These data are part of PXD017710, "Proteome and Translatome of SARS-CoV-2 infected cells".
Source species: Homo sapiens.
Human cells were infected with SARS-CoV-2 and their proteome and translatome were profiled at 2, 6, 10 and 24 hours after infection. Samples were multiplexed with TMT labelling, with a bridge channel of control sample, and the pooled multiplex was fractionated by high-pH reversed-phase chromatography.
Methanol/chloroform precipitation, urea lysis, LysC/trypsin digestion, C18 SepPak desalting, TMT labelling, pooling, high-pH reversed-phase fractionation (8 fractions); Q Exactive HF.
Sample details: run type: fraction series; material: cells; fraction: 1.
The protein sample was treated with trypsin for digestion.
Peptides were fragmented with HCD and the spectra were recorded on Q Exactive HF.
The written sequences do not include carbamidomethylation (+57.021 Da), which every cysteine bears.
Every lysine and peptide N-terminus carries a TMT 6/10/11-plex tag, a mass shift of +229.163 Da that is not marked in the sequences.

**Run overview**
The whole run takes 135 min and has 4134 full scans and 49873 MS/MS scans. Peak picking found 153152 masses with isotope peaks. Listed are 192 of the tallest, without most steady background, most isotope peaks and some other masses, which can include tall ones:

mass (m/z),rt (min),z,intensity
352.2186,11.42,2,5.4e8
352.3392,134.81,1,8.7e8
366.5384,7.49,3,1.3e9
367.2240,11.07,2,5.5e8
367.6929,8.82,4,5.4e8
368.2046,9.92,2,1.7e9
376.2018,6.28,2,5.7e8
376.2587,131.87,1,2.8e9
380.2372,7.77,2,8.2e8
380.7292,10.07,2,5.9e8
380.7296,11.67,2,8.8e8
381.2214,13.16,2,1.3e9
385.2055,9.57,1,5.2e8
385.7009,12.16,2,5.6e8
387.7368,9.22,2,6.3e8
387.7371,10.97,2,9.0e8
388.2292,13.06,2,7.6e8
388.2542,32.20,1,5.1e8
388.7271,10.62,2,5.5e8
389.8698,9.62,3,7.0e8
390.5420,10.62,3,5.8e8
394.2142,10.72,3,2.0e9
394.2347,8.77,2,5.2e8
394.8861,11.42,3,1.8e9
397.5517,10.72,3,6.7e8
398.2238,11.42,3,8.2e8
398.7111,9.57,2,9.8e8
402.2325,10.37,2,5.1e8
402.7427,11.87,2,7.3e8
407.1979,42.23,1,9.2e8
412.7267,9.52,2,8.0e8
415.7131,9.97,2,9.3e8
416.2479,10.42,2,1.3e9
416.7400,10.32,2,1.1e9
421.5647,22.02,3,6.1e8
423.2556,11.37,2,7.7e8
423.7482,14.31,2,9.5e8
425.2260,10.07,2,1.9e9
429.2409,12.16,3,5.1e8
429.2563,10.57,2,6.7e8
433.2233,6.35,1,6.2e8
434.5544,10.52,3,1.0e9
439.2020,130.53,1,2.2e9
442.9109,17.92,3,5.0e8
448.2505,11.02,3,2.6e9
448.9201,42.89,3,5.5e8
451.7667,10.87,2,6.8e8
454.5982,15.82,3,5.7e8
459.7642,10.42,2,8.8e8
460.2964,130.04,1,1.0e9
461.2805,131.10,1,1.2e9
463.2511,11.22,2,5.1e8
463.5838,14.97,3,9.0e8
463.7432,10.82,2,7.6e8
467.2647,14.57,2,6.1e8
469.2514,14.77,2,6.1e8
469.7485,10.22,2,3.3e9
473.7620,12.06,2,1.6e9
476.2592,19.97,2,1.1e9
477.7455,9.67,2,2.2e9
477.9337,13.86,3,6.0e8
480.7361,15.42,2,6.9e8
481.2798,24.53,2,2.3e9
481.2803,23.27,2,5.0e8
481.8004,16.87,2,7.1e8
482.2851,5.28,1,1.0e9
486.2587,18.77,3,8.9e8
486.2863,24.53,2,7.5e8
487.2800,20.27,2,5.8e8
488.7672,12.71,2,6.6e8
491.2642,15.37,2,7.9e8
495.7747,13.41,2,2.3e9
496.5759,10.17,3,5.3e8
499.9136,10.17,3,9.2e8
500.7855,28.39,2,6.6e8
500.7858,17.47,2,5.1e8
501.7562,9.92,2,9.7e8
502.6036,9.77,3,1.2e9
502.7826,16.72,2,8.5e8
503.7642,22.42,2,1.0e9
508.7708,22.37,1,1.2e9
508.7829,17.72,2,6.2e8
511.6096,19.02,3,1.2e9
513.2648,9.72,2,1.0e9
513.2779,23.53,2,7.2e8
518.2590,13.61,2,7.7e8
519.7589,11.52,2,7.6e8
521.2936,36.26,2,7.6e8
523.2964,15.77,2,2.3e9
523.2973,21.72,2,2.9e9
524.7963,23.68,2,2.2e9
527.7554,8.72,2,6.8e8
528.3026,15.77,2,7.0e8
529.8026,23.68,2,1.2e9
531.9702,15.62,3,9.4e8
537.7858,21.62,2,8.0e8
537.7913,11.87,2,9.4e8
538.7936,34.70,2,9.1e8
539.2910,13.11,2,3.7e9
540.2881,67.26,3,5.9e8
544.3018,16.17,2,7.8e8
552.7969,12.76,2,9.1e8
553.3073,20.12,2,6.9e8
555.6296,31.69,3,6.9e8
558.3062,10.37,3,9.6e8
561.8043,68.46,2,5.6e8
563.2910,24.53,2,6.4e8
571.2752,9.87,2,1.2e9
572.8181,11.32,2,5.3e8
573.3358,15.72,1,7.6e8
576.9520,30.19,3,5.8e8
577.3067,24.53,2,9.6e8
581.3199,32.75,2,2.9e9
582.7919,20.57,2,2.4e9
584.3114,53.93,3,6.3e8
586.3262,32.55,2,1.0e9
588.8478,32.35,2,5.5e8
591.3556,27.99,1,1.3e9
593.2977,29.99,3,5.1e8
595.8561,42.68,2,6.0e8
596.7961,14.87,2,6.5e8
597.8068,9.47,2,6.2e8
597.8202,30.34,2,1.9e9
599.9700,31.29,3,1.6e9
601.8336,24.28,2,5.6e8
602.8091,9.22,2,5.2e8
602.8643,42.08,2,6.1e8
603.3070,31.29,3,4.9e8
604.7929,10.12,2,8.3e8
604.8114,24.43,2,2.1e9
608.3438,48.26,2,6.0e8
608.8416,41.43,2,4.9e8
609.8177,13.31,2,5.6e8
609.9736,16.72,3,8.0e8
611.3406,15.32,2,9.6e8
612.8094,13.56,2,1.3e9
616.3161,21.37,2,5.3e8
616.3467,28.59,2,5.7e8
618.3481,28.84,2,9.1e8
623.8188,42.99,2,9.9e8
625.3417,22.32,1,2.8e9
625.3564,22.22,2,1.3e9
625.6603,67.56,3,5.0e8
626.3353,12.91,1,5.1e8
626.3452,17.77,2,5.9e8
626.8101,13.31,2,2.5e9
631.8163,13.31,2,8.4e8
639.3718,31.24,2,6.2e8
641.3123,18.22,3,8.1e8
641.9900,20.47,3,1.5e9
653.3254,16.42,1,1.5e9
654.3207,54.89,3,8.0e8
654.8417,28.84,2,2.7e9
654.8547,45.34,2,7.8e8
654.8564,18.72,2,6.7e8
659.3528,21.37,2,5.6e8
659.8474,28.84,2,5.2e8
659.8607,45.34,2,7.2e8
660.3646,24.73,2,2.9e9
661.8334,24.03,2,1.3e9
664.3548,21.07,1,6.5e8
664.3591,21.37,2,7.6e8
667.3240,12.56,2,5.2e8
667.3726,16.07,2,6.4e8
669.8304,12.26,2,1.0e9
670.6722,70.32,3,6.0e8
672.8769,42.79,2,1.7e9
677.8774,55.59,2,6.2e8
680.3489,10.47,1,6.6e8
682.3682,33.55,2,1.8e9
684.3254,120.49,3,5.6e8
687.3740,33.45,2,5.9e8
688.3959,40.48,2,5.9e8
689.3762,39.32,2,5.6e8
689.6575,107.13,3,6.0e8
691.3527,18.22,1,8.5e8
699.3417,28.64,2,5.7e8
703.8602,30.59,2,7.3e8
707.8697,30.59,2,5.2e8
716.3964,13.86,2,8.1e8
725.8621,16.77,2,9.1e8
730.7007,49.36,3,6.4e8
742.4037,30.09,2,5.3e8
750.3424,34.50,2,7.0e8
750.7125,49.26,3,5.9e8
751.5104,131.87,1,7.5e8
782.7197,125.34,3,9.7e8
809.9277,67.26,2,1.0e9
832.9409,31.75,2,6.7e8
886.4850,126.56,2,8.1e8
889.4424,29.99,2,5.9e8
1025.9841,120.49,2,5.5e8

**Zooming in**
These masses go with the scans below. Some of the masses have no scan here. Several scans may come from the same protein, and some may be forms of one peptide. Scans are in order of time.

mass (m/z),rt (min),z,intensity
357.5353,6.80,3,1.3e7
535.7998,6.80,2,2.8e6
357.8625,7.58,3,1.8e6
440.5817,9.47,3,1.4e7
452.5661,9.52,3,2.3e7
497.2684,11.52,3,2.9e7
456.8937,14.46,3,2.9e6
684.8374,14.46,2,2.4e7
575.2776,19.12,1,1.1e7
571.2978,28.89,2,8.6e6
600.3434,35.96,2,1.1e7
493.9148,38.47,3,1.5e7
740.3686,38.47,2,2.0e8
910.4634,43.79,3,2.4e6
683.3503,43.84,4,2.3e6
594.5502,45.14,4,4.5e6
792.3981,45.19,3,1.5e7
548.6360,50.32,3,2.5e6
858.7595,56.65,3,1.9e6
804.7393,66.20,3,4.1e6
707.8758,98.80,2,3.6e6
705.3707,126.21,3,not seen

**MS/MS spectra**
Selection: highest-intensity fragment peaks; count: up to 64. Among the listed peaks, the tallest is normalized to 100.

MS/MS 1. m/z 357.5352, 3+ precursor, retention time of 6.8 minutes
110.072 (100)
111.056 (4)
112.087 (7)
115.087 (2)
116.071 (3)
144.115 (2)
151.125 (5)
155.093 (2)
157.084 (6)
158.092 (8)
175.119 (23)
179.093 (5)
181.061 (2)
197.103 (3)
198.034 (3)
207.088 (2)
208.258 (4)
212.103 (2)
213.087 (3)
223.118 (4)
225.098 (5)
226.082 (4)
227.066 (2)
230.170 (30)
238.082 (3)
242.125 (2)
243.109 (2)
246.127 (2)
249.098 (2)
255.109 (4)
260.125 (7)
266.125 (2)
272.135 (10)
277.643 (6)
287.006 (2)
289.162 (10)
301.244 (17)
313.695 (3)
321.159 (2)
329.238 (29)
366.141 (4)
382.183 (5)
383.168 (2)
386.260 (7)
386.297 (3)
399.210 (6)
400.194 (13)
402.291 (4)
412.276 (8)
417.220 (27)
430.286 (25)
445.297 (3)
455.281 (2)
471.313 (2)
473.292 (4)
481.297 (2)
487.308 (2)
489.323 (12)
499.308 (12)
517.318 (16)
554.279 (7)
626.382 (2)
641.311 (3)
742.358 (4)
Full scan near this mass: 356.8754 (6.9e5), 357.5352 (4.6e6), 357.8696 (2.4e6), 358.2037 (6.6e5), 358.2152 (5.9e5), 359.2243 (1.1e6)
First choice: VTSHQNR
Probability correct: 0.99
Peaks accounted for: 110.072 (immonium H), 112.087 (immonium R-NH3), 158.092 (y1-NH3), 175.119 (y1), 197.103 (int SH-CO), 207.088 (int SH-H2O), 225.098 (int SH), 230.170 (whole tag), 243.109 (int QN), 266.125 (int HQ), 272.135 (y2-NH3), 277.643 (y4 2+), 289.162 (y2), 301.244 (a1), 321.159 (y5 2+), 329.238 (b1), 399.210 (y3-H2O), 400.194 (y3-NH3), 402.291 (a2), 412.276 (b2-H2O), 417.220 (y3), 430.286 (b2), 489.323 (a3), 499.308 (b3-H2O), 517.318 (b3), 554.279 (y4), 641.311 (y5), 742.358 (y6)

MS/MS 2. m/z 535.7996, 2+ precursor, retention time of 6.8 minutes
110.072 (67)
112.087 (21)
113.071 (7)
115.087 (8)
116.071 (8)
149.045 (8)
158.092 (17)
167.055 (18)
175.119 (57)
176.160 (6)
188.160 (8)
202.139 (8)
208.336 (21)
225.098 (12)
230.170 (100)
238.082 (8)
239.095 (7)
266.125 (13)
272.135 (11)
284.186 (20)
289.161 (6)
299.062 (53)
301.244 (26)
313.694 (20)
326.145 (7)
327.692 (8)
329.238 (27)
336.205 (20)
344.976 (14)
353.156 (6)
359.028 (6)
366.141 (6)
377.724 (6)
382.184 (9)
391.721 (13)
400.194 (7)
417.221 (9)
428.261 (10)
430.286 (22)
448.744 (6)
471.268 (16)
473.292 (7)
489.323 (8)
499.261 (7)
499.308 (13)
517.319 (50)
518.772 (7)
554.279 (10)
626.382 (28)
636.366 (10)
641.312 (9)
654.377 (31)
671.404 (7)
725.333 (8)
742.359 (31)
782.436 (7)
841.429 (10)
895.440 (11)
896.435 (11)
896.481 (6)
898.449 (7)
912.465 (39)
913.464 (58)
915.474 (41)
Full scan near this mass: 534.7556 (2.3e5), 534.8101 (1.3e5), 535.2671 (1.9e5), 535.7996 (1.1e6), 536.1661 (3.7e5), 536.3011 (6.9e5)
The same neutral mass as scan 1, in a different charge state and at about the same time. The peaks in common include scan 1's b2, b3, y1, y2, y3, y4, y5 and y6.
First choice: VTSHQNR
Probability correct: 0.99
Peaks accounted for: 110.072 (immonium H), 112.087 (immonium R-NH3), 158.092 (y1-NH3), 175.119 (y1), 225.098 (int SH), 230.170 (whole tag), 266.125 (int HQ), 272.135 (y2-NH3), 289.161 (y2), 301.244 (a1), 326.145 (int TSH), 327.692 (b4 2+), 329.238 (b1), 353.156 (int SHQ), 391.721 (b5 2+), 400.194 (y3-NH3), 417.221 (y3), 430.286 (b2), 448.744 (b6 2+), 489.323 (a3), 499.308 (b3-H2O), 517.319 (b3), 554.279 (y4), 626.382 (a4), 636.366 (b4-H2O), 641.312 (y5), 654.377 (b4), 725.333 (y6-NH3), 742.359 (y6), 782.436 (b5), 896.481 (b6)

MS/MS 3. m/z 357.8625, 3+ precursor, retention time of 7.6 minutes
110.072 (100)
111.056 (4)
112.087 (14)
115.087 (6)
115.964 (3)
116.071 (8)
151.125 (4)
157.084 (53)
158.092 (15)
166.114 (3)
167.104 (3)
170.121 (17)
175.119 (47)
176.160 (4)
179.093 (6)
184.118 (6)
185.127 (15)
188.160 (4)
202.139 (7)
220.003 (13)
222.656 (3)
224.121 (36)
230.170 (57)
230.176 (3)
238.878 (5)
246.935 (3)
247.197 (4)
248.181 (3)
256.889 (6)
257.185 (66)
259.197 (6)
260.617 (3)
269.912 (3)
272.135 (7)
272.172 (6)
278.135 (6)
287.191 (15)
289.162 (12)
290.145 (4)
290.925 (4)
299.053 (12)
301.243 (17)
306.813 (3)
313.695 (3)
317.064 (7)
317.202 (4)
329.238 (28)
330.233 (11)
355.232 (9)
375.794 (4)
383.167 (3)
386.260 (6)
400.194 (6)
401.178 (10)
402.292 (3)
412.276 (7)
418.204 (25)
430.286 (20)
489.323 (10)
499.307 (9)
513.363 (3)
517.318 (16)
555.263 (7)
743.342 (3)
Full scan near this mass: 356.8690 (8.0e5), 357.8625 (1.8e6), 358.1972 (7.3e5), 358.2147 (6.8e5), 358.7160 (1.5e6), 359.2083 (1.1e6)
Against scan 2, this peptide measures about 0.98 Da heavier. The peaks in common include that scan's b1, b2, b3, y1 and y2. Shifted by that mass: scan 2's y3 to 418.204, y4 to 555.263, y6 to 743.342.
First choice: VTSHQ[Deamidated]NR
Probability correct: 0.70
Lower-ranked matches: VTSHQN[Deamidated]R (prob. 0.30)
Fragments explained for the first candidate: 110.072 (immonium H), 112.087 (immonium R-NH3), 158.092 (y1-NH3), 175.119 (y1), 230.170 (whole tag), 272.135 (y2-NH3), 278.135 (y4 2+), 289.162 (y2), 301.243 (a1), 329.238 (b1), 400.194 (y3-H2O), 401.178 (y3-NH3), 402.292 (a2), 412.276 (b2-H2O), 418.204 (y3), 430.286 (b2), 489.323 (a3), 499.307 (b3-H2O), 517.318 (b3), 555.263 (y4), 743.342 (y6)

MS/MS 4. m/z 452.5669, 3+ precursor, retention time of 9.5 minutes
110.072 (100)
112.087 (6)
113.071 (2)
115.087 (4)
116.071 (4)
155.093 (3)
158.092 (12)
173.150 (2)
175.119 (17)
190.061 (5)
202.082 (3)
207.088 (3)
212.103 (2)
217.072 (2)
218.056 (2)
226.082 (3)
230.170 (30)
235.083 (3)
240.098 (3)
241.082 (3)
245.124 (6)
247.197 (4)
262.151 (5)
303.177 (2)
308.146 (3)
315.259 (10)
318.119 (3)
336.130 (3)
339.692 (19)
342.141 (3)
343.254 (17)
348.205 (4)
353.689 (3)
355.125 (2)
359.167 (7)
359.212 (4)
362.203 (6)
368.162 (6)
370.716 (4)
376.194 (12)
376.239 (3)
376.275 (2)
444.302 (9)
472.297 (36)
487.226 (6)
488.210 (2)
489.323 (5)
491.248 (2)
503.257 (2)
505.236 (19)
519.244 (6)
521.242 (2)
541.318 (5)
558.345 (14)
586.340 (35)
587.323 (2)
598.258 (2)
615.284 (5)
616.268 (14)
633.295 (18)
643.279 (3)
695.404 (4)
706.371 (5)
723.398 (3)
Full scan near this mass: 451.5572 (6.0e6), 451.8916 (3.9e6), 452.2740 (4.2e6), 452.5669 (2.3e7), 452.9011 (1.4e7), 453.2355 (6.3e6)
First choice: LENHQENSR
Probability correct: 0.99
Peaks accounted for: 110.072 (immonium H), 112.087 (immonium R-NH3), 158.092 (y1-NH3), 175.119 (y1), 202.082 (int NS), 230.170 (whole tag), 245.124 (y2-NH3), 262.151 (y2), 308.146 (y5-H2O 2+), 315.259 (a1), 343.254 (b1), 353.689 (b4-NH3 2+), 359.167 (y3-NH3), 362.203 (b4 2+), 376.194 (y3), 444.302 (a2), 472.297 (b2), 487.226 (y4-H2O), 488.210 (y4-NH3), 505.236 (y4), 558.345 (a3), 586.340 (b3), 615.284 (y5-H2O), 616.268 (y5-NH3), 633.295 (y5), 695.404 (a4), 706.371 (b4-NH3), 723.398 (b4)

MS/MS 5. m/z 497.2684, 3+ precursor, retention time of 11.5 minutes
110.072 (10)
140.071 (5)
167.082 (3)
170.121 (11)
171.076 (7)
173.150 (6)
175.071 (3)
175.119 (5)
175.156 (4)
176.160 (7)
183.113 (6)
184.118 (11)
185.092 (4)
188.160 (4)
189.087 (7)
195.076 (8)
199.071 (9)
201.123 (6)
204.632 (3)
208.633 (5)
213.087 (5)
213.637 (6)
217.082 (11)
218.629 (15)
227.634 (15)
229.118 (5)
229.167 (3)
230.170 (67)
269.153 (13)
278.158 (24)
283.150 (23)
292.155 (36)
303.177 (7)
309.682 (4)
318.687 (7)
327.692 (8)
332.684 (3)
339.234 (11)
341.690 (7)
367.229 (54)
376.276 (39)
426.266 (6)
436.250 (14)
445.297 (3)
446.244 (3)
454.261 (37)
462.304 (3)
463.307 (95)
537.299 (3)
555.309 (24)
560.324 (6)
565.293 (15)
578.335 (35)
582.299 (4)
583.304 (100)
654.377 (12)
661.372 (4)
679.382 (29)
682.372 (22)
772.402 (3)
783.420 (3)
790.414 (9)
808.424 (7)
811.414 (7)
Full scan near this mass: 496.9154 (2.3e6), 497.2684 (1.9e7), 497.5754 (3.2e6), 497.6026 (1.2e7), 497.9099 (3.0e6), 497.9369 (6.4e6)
First choice: HSEVETDSK
Probability correct: 0.99
Peaks accounted for: 110.072 (immonium H), 184.118 (b1 2+), 189.087 (int SE-CO), 199.071 (int SE-H2O), 201.123 (int EV-CO), 217.082 (int SE), 218.629 (b2-H2O 2+), 227.634 (b2 2+), 229.118 (int EV), 230.170 (whole tag), 283.150 (b3-H2O 2+), 292.155 (b3 2+), 332.684 (b4-H2O 2+), 339.234 (a1), 341.690 (b4 2+), 367.229 (b1), 376.276 (y1), 426.266 (a2), 436.250 (b2-H2O), 445.297 (y2-H2O), 454.261 (b2), 463.307 (y2), 555.309 (a3), 560.324 (y3-H2O), 565.293 (b3-H2O), 578.335 (y3), 583.304 (b3), 654.377 (a4), 661.372 (y4-H2O), 679.382 (y4), 682.372 (b4), 783.420 (a5), 790.414 (y5-H2O), 808.424 (y5), 811.414 (b5)

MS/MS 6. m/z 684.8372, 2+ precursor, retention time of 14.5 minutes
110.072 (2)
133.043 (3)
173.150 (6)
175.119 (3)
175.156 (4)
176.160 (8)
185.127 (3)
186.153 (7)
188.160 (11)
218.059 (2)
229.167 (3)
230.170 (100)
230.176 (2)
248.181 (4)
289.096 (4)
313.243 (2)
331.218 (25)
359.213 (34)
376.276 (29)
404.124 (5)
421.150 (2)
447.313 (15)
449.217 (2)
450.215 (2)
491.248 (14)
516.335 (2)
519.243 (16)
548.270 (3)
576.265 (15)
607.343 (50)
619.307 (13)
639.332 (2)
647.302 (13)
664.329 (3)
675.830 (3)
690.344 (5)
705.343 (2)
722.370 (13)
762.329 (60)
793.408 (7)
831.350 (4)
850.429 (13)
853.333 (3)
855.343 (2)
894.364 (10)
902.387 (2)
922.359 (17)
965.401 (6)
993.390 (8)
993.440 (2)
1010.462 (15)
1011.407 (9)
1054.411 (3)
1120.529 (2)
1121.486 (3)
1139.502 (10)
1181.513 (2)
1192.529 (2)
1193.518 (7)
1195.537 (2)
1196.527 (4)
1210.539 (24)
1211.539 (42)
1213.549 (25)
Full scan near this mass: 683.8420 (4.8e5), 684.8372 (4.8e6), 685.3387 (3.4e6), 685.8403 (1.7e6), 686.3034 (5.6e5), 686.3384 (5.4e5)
First choice: ECGADCAK
Probability correct: 0.99
Peaks accounted for: 133.043 (immonium C(cam)), 218.059 (int CG), 230.170 (whole tag), 289.096 (int CGA), 331.218 (a1), 359.213 (b1), 376.276 (y1), 404.124 (int CGAD), 447.313 (y2), 491.248 (a2), 519.243 (b2), 548.270 (a3), 576.265 (b3), 607.343 (y3), 619.307 (a4), 647.302 (b4), 675.830 (p-H2O 2+), 705.343 (y4-NH3), 722.370 (y4), 762.329 (b5), 793.408 (y5), 850.429 (y6), 894.364 (a6), 922.359 (b6), 965.401 (a7), 993.390 (b7), 993.440 (y7-NH3), 1010.462 (y7)

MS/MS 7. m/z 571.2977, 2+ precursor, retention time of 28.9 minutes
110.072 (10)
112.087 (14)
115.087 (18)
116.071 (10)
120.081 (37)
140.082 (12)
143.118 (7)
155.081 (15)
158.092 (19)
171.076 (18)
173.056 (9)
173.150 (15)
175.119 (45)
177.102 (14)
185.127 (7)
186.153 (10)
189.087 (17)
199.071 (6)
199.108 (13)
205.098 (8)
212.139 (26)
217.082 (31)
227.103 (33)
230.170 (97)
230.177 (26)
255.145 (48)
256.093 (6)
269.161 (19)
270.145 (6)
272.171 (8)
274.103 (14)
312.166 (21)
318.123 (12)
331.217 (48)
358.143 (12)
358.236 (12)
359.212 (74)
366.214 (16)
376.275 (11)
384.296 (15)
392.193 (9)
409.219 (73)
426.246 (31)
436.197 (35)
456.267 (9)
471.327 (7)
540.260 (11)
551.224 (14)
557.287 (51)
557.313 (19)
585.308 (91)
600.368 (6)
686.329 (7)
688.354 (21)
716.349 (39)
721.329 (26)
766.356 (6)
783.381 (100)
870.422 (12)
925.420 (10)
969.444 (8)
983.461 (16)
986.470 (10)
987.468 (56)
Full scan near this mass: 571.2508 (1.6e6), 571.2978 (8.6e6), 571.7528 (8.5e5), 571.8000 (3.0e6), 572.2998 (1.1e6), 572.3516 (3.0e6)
First choice: EPEMPGPR
Probability correct: 0.99
Peaks accounted for: 112.087 (immonium R-NH3), 155.081 (int PG), 158.092 (y1-NH3), 175.119 (y1), 199.108 (int PE-CO), 227.103 (int PE), 230.170 (whole tag), 255.145 (y2-NH3), 272.171 (y2), 312.166 (y3-NH3), 331.217 (a1), 358.143 (int PEM), 359.212 (b1), 392.193 (y7 2+), 409.219 (y4-NH3), 426.246 (y4), 456.267 (b2), 540.260 (y5-NH3), 557.287 (y5), 557.313 (a3), 585.308 (b3), 686.329 (y6), 688.354 (a4), 716.349 (b4), 766.356 (y7-NH3), 783.381 (y7), 870.422 (b6)

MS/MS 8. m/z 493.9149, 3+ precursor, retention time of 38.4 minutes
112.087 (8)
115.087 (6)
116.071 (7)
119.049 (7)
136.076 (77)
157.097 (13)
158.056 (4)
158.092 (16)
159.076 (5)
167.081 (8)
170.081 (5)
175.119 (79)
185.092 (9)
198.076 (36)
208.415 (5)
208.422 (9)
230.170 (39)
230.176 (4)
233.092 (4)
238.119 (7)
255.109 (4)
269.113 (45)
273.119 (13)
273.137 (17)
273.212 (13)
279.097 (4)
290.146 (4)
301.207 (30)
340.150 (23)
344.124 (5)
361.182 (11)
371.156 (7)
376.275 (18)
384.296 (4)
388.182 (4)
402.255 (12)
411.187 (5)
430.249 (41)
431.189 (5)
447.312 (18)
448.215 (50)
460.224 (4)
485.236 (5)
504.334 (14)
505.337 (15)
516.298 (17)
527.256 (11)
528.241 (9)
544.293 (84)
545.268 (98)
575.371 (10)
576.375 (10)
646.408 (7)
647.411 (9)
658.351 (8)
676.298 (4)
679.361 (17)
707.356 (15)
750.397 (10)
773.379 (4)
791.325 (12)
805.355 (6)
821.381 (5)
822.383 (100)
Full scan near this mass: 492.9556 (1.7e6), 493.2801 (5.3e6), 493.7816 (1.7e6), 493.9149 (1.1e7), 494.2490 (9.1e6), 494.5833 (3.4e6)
First choice: AENYDIPSADR
Probability correct: 0.99
Peaks accounted for: 112.087 (immonium R-NH3), 136.076 (immonium Y), 157.097 (int PS-CO), 158.092 (y1-NH3), 159.076 (int SA), 167.081 (int PS-H2O), 175.119 (y1), 185.092 (int PS), 230.170 (whole tag), 273.119 (y2-NH3), 273.137 (y5 2+), 273.212 (a1), 279.097 (int YD), 290.146 (y2), 301.207 (b1), 361.182 (y3), 371.156 (int PSAD), 402.255 (a2), 430.249 (b2), 431.189 (y4-NH3), 448.215 (y4), 516.298 (a3), 528.241 (y5-NH3), 544.293 (b3), 545.268 (y5), 658.351 (y6), 679.361 (a4), 707.356 (b4), 773.379 (y7), 805.355 (b5-NH3), 822.383 (b5)

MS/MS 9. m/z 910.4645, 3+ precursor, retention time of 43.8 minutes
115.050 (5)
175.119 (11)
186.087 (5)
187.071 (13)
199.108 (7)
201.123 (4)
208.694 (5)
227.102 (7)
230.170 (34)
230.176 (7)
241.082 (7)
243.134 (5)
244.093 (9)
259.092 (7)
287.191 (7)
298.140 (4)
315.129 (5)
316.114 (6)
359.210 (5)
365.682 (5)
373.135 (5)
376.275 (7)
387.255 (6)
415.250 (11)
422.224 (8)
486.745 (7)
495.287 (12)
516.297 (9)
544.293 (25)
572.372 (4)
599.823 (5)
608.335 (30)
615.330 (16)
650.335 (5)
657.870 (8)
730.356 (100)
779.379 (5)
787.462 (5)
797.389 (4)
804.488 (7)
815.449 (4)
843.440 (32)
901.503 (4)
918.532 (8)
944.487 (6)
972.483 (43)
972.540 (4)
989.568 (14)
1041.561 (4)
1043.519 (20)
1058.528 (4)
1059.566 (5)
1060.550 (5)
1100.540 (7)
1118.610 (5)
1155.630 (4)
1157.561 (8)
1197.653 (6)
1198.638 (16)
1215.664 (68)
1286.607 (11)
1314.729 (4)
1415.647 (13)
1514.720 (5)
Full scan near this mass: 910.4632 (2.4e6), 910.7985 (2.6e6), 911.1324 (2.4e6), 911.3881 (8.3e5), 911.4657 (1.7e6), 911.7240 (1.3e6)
First choice: GQEADLEAGGEEVPEANGSAGKR
Probability correct: 0.99
Peaks accounted for: 115.050 (int GG), 175.119 (y1), 186.087 (int AN), 187.071 (int AD), 199.108 (int PE-CO), 227.102 (int PE), 230.170 (whole tag), 241.082 (int EE-H2O), 243.134 (int LE), 244.093 (int GGE), 259.092 (int EE), 287.191 (b1), 298.140 (int PEA), 315.129 (int EAN), 316.114 (int EAD), 373.135 (int GGEE), 387.255 (a2), 415.250 (b2), 495.287 (y8 2+), 516.297 (a3), 544.293 (b3), 572.372 (y3-NH3), 599.823 (y10-NH3 2+), 608.335 (y10 2+), 615.330 (b4), 657.870 (y11 2+), 730.356 (b5), 787.462 (y6-NH3), 804.488 (y6), 815.449 (a6), 843.440 (b6), 901.503 (y7-NH3), 918.532 (y7), 944.487 (a7), 972.483 (b7), 972.540 (y8-NH3), 989.568 (y8), 1043.519 (b8), 1100.540 (b9), 1118.610 (y9), 1157.561 (b10), 1197.653 (y10-H2O), 1198.638 (y10-NH3), 1215.664 (y10), 1286.607 (b11), 1314.729 (y11), 1415.647 (b12), 1514.720 (b13)

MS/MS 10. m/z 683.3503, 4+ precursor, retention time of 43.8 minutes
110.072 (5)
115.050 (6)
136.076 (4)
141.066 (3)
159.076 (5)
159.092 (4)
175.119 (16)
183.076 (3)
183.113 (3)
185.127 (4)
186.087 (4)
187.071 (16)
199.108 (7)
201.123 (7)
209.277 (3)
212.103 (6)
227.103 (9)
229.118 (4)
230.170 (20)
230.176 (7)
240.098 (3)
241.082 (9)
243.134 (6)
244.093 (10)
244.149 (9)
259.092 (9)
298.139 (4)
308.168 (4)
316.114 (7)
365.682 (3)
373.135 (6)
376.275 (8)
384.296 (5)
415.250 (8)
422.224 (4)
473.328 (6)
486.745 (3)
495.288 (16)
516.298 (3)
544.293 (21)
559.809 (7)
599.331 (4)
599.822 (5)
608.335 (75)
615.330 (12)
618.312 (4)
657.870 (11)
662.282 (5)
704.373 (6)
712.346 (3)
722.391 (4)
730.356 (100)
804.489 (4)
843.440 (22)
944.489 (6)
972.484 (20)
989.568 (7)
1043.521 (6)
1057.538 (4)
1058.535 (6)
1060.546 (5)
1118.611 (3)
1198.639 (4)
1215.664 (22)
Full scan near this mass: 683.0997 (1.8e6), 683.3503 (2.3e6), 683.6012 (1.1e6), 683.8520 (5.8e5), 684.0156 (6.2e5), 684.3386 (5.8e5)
First choice: GQEADLEAGGEEVPEANGSAGKR at M+1
Probability correct: 0.99
Peaks accounted for: 115.050 (int GG), 141.066 (int SA-H2O), 159.076 (int SA), 175.119 (y1), 186.087 (int AN), 187.071 (int AD), 199.108 (int PE-CO), 201.123 (int DL-CO), 227.103 (int PE), 229.118 (int DL), 230.170 (whole tag), 241.082 (int EE-H2O), 243.134 (int LE), 244.093 (int GGE), 259.092 (int EE), 298.139 (int PEA), 316.114 (int EAD), 373.135 (int GGEE), 415.250 (b2), 495.288 (y8 2+), 516.298 (a3), 544.293 (b3), 559.809 (y9 2+), 599.331 (y10-H2O 2+), 599.822 (y10-NH3 2+), 608.335 (y10 2+), 615.330 (b4), 657.870 (y11 2+), 712.346 (b5-H2O), 722.391 (y12 2+), 730.356 (b5), 804.489 (y6), 843.440 (b6), 944.489 (a7), 972.484 (b7), 989.568 (y8), 1043.521 (b8), 1118.611 (y9), 1198.639 (y10-NH3), 1215.664 (y10)

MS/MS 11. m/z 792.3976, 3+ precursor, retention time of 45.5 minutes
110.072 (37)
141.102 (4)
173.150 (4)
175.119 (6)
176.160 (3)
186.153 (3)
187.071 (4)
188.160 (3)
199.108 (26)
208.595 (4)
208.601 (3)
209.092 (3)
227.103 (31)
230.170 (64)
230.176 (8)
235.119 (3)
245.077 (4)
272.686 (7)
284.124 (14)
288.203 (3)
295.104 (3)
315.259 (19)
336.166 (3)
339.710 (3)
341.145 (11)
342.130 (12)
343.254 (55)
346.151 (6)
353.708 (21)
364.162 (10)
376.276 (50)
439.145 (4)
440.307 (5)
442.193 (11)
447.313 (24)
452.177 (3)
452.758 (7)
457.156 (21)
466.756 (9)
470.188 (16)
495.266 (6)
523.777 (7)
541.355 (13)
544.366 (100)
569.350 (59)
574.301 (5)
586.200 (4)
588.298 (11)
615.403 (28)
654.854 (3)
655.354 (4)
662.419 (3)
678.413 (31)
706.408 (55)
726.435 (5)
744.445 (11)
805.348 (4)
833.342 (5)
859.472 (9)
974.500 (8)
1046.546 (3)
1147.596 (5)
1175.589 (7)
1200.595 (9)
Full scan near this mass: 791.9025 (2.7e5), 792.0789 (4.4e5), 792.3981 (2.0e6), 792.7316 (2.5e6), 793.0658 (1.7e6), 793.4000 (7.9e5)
First choice: LPEHPEGGEPEDDEAPAK
Probability correct: 0.99
Peaks accounted for: 110.072 (immonium H), 187.071 (int EG), 199.108 (int PE-CO), 209.092 (int PE-H2O), 227.103 (int PE), 230.170 (whole tag), 235.119 (int HP), 245.077 (int ED), 272.686 (y3 2+), 284.124 (int PEG), 315.259 (a1), 341.145 (int PEGG), 342.130 (int PED), 343.254 (b1), 346.151 (int PEH-H2O), 353.708 (b4 2+), 364.162 (int PEH), 376.276 (y1), 440.307 (b2), 447.313 (y2), 457.156 (int PEDD), 466.756 (b6 2+), 470.188 (int PEGGE), 495.266 (b7 2+), 523.777 (b8 2+), 541.355 (a3), 544.366 (y3), 569.350 (b3), 586.200 (int PEDDE), 588.298 (b9 2+), 615.403 (y4), 678.413 (a4), 706.408 (b4), 726.435 (y5-H2O), 744.445 (y5), 859.472 (y6), 974.500 (y7), 1046.546 (b8), 1147.596 (a9), 1175.589 (b9), 1200.595 (y9)

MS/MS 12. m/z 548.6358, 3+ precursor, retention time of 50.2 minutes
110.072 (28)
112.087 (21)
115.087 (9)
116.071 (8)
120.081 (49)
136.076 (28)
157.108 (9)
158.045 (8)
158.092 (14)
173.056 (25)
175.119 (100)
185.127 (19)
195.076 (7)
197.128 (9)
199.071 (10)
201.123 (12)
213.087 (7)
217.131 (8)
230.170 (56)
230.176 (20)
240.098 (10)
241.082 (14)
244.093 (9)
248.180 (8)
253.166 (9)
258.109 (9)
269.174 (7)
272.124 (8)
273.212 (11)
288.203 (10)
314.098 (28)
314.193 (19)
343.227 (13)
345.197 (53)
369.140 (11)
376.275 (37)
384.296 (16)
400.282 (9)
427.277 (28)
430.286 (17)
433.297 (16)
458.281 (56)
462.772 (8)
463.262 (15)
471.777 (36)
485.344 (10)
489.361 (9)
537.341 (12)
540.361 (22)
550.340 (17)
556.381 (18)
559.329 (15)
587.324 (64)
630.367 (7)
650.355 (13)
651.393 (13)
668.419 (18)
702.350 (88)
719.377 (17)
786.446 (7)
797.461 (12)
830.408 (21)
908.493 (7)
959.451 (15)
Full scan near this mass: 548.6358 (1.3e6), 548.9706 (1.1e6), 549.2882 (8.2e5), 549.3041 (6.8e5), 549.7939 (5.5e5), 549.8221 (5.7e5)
First choice: DLEDQEQLLRR
Probability correct: 0.99
Peaks accounted for: 112.087 (immonium R-NH3), 157.108 (y1-H2O), 158.092 (y1-NH3), 175.119 (y1), 230.170 (whole tag), 240.098 (int QE-H2O), 244.093 (int DQ), 258.109 (int QE), 314.193 (y2-NH3), 343.227 (y5 2+), 345.197 (b1), 427.277 (y3-NH3), 430.286 (a2), 458.281 (b2), 462.772 (y7-H2O 2+), 463.262 (y7-NH3 2+), 471.777 (y7 2+), 540.361 (y4-NH3), 559.329 (a3), 587.324 (b3), 650.355 (y10 2+), 668.419 (y5-NH3), 702.350 (b4), 797.461 (y6-NH3), 830.408 (b5), 959.451 (b6)

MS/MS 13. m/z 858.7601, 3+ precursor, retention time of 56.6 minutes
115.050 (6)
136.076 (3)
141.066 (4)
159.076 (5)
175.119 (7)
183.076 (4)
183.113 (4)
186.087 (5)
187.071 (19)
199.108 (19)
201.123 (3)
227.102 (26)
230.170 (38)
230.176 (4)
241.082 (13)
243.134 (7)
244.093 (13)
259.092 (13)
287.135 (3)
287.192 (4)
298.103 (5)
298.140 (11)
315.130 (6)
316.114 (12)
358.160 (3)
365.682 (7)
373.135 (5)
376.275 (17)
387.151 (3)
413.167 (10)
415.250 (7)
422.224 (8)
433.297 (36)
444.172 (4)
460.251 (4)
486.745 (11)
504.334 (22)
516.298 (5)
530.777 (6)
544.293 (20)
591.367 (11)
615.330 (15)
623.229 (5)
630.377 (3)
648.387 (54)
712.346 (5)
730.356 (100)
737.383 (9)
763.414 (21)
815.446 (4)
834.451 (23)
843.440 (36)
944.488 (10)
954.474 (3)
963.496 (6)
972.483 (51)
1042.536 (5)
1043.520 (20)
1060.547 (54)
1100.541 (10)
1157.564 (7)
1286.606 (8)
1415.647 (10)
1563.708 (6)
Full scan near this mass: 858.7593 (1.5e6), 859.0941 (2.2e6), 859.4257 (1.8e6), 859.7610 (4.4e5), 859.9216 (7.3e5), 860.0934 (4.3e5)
Against scan 9, this peptide measures about 155.11 Da lighter. Recurring here: scan 9's b5, b6, b7, b8, b9, b10, b11 and b12. Moved by the same mass, divided by the ion's charge: that scan's y7 to 763.414 (y6 here), y8 to 834.451 (y7 here), y9 to 963.496 (y8 here), y10 to 1060.547 (y9 here), y10 2+ to 530.777 (y9 2+ here).
First choice: GQEADLEAGGEEVPEAN[Deamidated]GSAGK
Probability correct: 0.99
Peaks accounted for: 115.050 (int GG), 141.066 (int SA-H2O), 159.076 (int SA), 186.087 (int AGG), 187.071 (int AD), 199.108 (int PE-CO), 227.102 (int PE), 230.170 (whole tag), 241.082 (int EE-H2O), 243.134 (int LE), 244.093 (int GGE), 259.092 (int EE), 287.192 (b1), 298.103 (int EAD-H2O), 298.140 (int PEA), 315.130 (int EAGG), 316.114 (int EAD), 358.160 (int DLE), 373.135 (int GGEE), 376.275 (y1), 413.167 (int PEAN[Deamidated]), 415.250 (b2), 433.297 (y2), 444.172 (int QEAD), 504.334 (y3), 516.298 (a3), 530.777 (y9 2+), 544.293 (b3), 591.367 (y4), 615.330 (b4), 630.377 (y5-H2O), 648.387 (y5), 712.346 (b5-H2O), 730.356 (b5), 763.414 (y6), 815.446 (a6), 834.451 (y7), 843.440 (b6), 944.488 (a7), 954.474 (b7-H2O), 963.496 (y8), 972.483 (b7), 1042.536 (y9-H2O), 1043.520 (b8), 1060.547 (y9), 1100.541 (b9), 1157.564 (b10), 1286.606 (b11), 1415.647 (b12)

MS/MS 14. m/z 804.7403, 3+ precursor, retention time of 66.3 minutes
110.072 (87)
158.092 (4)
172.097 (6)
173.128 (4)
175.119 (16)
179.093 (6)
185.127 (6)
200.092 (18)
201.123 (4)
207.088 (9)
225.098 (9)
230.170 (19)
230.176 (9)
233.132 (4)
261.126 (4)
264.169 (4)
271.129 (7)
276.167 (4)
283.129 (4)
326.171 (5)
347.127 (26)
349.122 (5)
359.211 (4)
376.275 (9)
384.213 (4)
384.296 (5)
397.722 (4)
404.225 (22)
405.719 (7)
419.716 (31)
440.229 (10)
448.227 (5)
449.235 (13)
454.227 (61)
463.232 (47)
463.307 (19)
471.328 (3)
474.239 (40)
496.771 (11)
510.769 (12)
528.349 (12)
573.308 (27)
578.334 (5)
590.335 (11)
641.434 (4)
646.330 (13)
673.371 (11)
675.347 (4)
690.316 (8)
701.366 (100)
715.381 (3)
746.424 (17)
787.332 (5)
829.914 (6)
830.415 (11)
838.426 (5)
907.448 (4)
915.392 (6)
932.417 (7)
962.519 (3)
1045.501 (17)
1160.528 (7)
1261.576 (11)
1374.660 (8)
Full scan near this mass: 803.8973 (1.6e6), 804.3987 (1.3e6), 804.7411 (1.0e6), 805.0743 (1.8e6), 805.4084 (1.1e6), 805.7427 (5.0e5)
First choice: EDVQHSIITDLQNGNDQTR
Probability correct: 0.99
Peaks accounted for: 110.072 (immonium H), 158.092 (y1-NH3), 173.128 (int SI-CO), 175.119 (y1), 201.123 (int SI), 207.088 (int HS-H2O), 225.098 (int HS), 230.170 (whole tag), 276.167 (y2), 359.211 (b1), 404.225 (y3), 419.716 (b5 2+), 454.227 (b6-H2O 2+), 463.232 (b6 2+), 474.239 (b2), 510.769 (b7-H2O 2+), 573.308 (b3), 673.371 (a4), 675.347 (b10-H2O 2+), 690.316 (y6), 701.366 (b4), 787.332 (y7-NH3), 838.426 (b5), 907.448 (b6-H2O), 915.392 (y8-NH3), 932.417 (y8), 1045.501 (y9), 1160.528 (y10), 1261.576 (y11), 1374.660 (y12)

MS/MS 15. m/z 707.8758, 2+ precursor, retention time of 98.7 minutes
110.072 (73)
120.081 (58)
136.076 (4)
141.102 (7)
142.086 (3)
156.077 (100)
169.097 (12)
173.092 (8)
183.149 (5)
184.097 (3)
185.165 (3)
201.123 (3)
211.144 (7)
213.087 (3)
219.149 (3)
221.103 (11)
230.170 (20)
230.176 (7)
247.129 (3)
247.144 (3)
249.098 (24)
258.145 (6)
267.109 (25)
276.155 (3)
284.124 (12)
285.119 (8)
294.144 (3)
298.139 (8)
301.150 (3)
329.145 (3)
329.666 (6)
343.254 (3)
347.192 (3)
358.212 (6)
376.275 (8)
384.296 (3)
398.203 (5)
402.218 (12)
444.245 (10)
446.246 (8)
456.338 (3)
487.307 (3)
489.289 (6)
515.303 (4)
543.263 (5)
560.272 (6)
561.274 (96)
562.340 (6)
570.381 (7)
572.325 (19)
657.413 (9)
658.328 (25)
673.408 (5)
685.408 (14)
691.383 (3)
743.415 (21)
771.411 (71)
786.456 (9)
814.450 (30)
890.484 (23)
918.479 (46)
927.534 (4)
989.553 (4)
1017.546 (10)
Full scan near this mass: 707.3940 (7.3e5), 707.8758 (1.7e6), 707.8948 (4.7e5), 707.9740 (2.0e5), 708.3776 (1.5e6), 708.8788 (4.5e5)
First choice: SEDPLFVLEH
Probability correct: 0.99
Peaks accounted for: 110.072 (immonium H), 120.081 (immonium F), 156.077 (y1), 183.149 (int PL-CO), 211.144 (int PL), 213.087 (int DP), 219.149 (int FV-CO), 230.170 (whole tag), 247.144 (int FV), 267.109 (y2-H2O), 285.119 (y2), 358.212 (int PLF), 398.203 (y3), 446.246 (b2), 543.263 (b3-H2O), 561.274 (b3), 658.328 (b4), 743.415 (a5), 771.411 (b5), 890.484 (a6), 918.479 (b6), 989.553 (a7), 1017.546 (b7)

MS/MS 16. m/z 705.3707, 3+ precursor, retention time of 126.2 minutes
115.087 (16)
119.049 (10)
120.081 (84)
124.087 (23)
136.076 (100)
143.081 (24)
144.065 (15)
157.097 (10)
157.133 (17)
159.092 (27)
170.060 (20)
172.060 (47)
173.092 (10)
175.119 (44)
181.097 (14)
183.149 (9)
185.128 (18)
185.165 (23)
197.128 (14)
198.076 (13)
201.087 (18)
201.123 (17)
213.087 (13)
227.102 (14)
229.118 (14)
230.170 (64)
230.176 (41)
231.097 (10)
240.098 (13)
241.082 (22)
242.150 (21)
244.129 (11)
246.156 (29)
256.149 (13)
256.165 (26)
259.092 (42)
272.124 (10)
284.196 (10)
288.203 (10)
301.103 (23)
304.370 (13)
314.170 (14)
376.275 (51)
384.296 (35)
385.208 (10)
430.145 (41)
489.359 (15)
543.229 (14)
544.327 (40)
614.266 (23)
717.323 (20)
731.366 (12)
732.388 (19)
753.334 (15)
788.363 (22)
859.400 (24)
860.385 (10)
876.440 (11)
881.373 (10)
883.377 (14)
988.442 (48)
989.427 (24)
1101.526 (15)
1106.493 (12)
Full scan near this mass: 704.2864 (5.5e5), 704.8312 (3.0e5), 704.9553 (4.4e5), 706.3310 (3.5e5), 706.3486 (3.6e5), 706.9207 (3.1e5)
First choice: none found

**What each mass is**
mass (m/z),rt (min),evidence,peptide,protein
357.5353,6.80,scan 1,VTSHQNR,UBA1
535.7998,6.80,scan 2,VTSHQNR,UBA1
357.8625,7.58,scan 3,VTSHQ[Deamidated]NR (site uncertain),UBA1
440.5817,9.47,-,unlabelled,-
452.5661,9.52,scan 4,LENHQENSR,LYAR
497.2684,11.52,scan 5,HSEVETDSK,LYAR
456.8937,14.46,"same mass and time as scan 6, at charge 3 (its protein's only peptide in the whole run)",ECGADCAK,NANS (rests on one peptide)
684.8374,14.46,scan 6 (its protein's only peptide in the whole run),ECGADCAK,NANS (rests on one peptide)
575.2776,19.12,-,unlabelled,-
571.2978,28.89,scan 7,EPEMPGPR,DEK
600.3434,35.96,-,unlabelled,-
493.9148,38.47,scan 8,AENYDIPSADR,UBA1
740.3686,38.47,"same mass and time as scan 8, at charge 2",AENYDIPSADR,UBA1
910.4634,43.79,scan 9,GQEADLEAGGEEVPEANGSAGKR,LYAR
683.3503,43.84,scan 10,GQEADLEAGGEEVPEANGSAGKR at M+1,LYAR
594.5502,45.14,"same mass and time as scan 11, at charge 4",LPEHPEGGEPEDDEAPAK,LYAR
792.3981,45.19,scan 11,LPEHPEGGEPEDDEAPAK,LYAR
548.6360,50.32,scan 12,DLEDQEQLLRR,POLD1
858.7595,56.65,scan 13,GQEADLEAGGEEVPEAN[Deamidated]GSAGK,LYAR
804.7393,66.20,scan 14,EDVQHSIITDLQNGNDQTR,POLD1
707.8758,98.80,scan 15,SEDPLFVLEH,POLD1
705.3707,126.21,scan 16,unlabelled,-

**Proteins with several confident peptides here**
- Scans 1, 2, 3 and 8: 2 peptides of Ubiquitin-like modifier-activating enzyme 1 (UBA1, P22314). These scans cover residues 545-551 and 870-880 of its 1058 residues.
- Scans 4, 5, 9, 10, 11 and 13: 5 peptides of Cell growth-regulating nucleolar protein (LYAR, Q9NX58). These scans cover residues 208-216, 226-248, 275-283 and 289-306 of its 379 residues.
- Scans 12, 14 and 15: 3 peptides of DNA polymerase delta catalytic subunit (POLD1, P28340). These scans cover residues 487-505, 939-948 and 1088-1098 of its 1107 residues.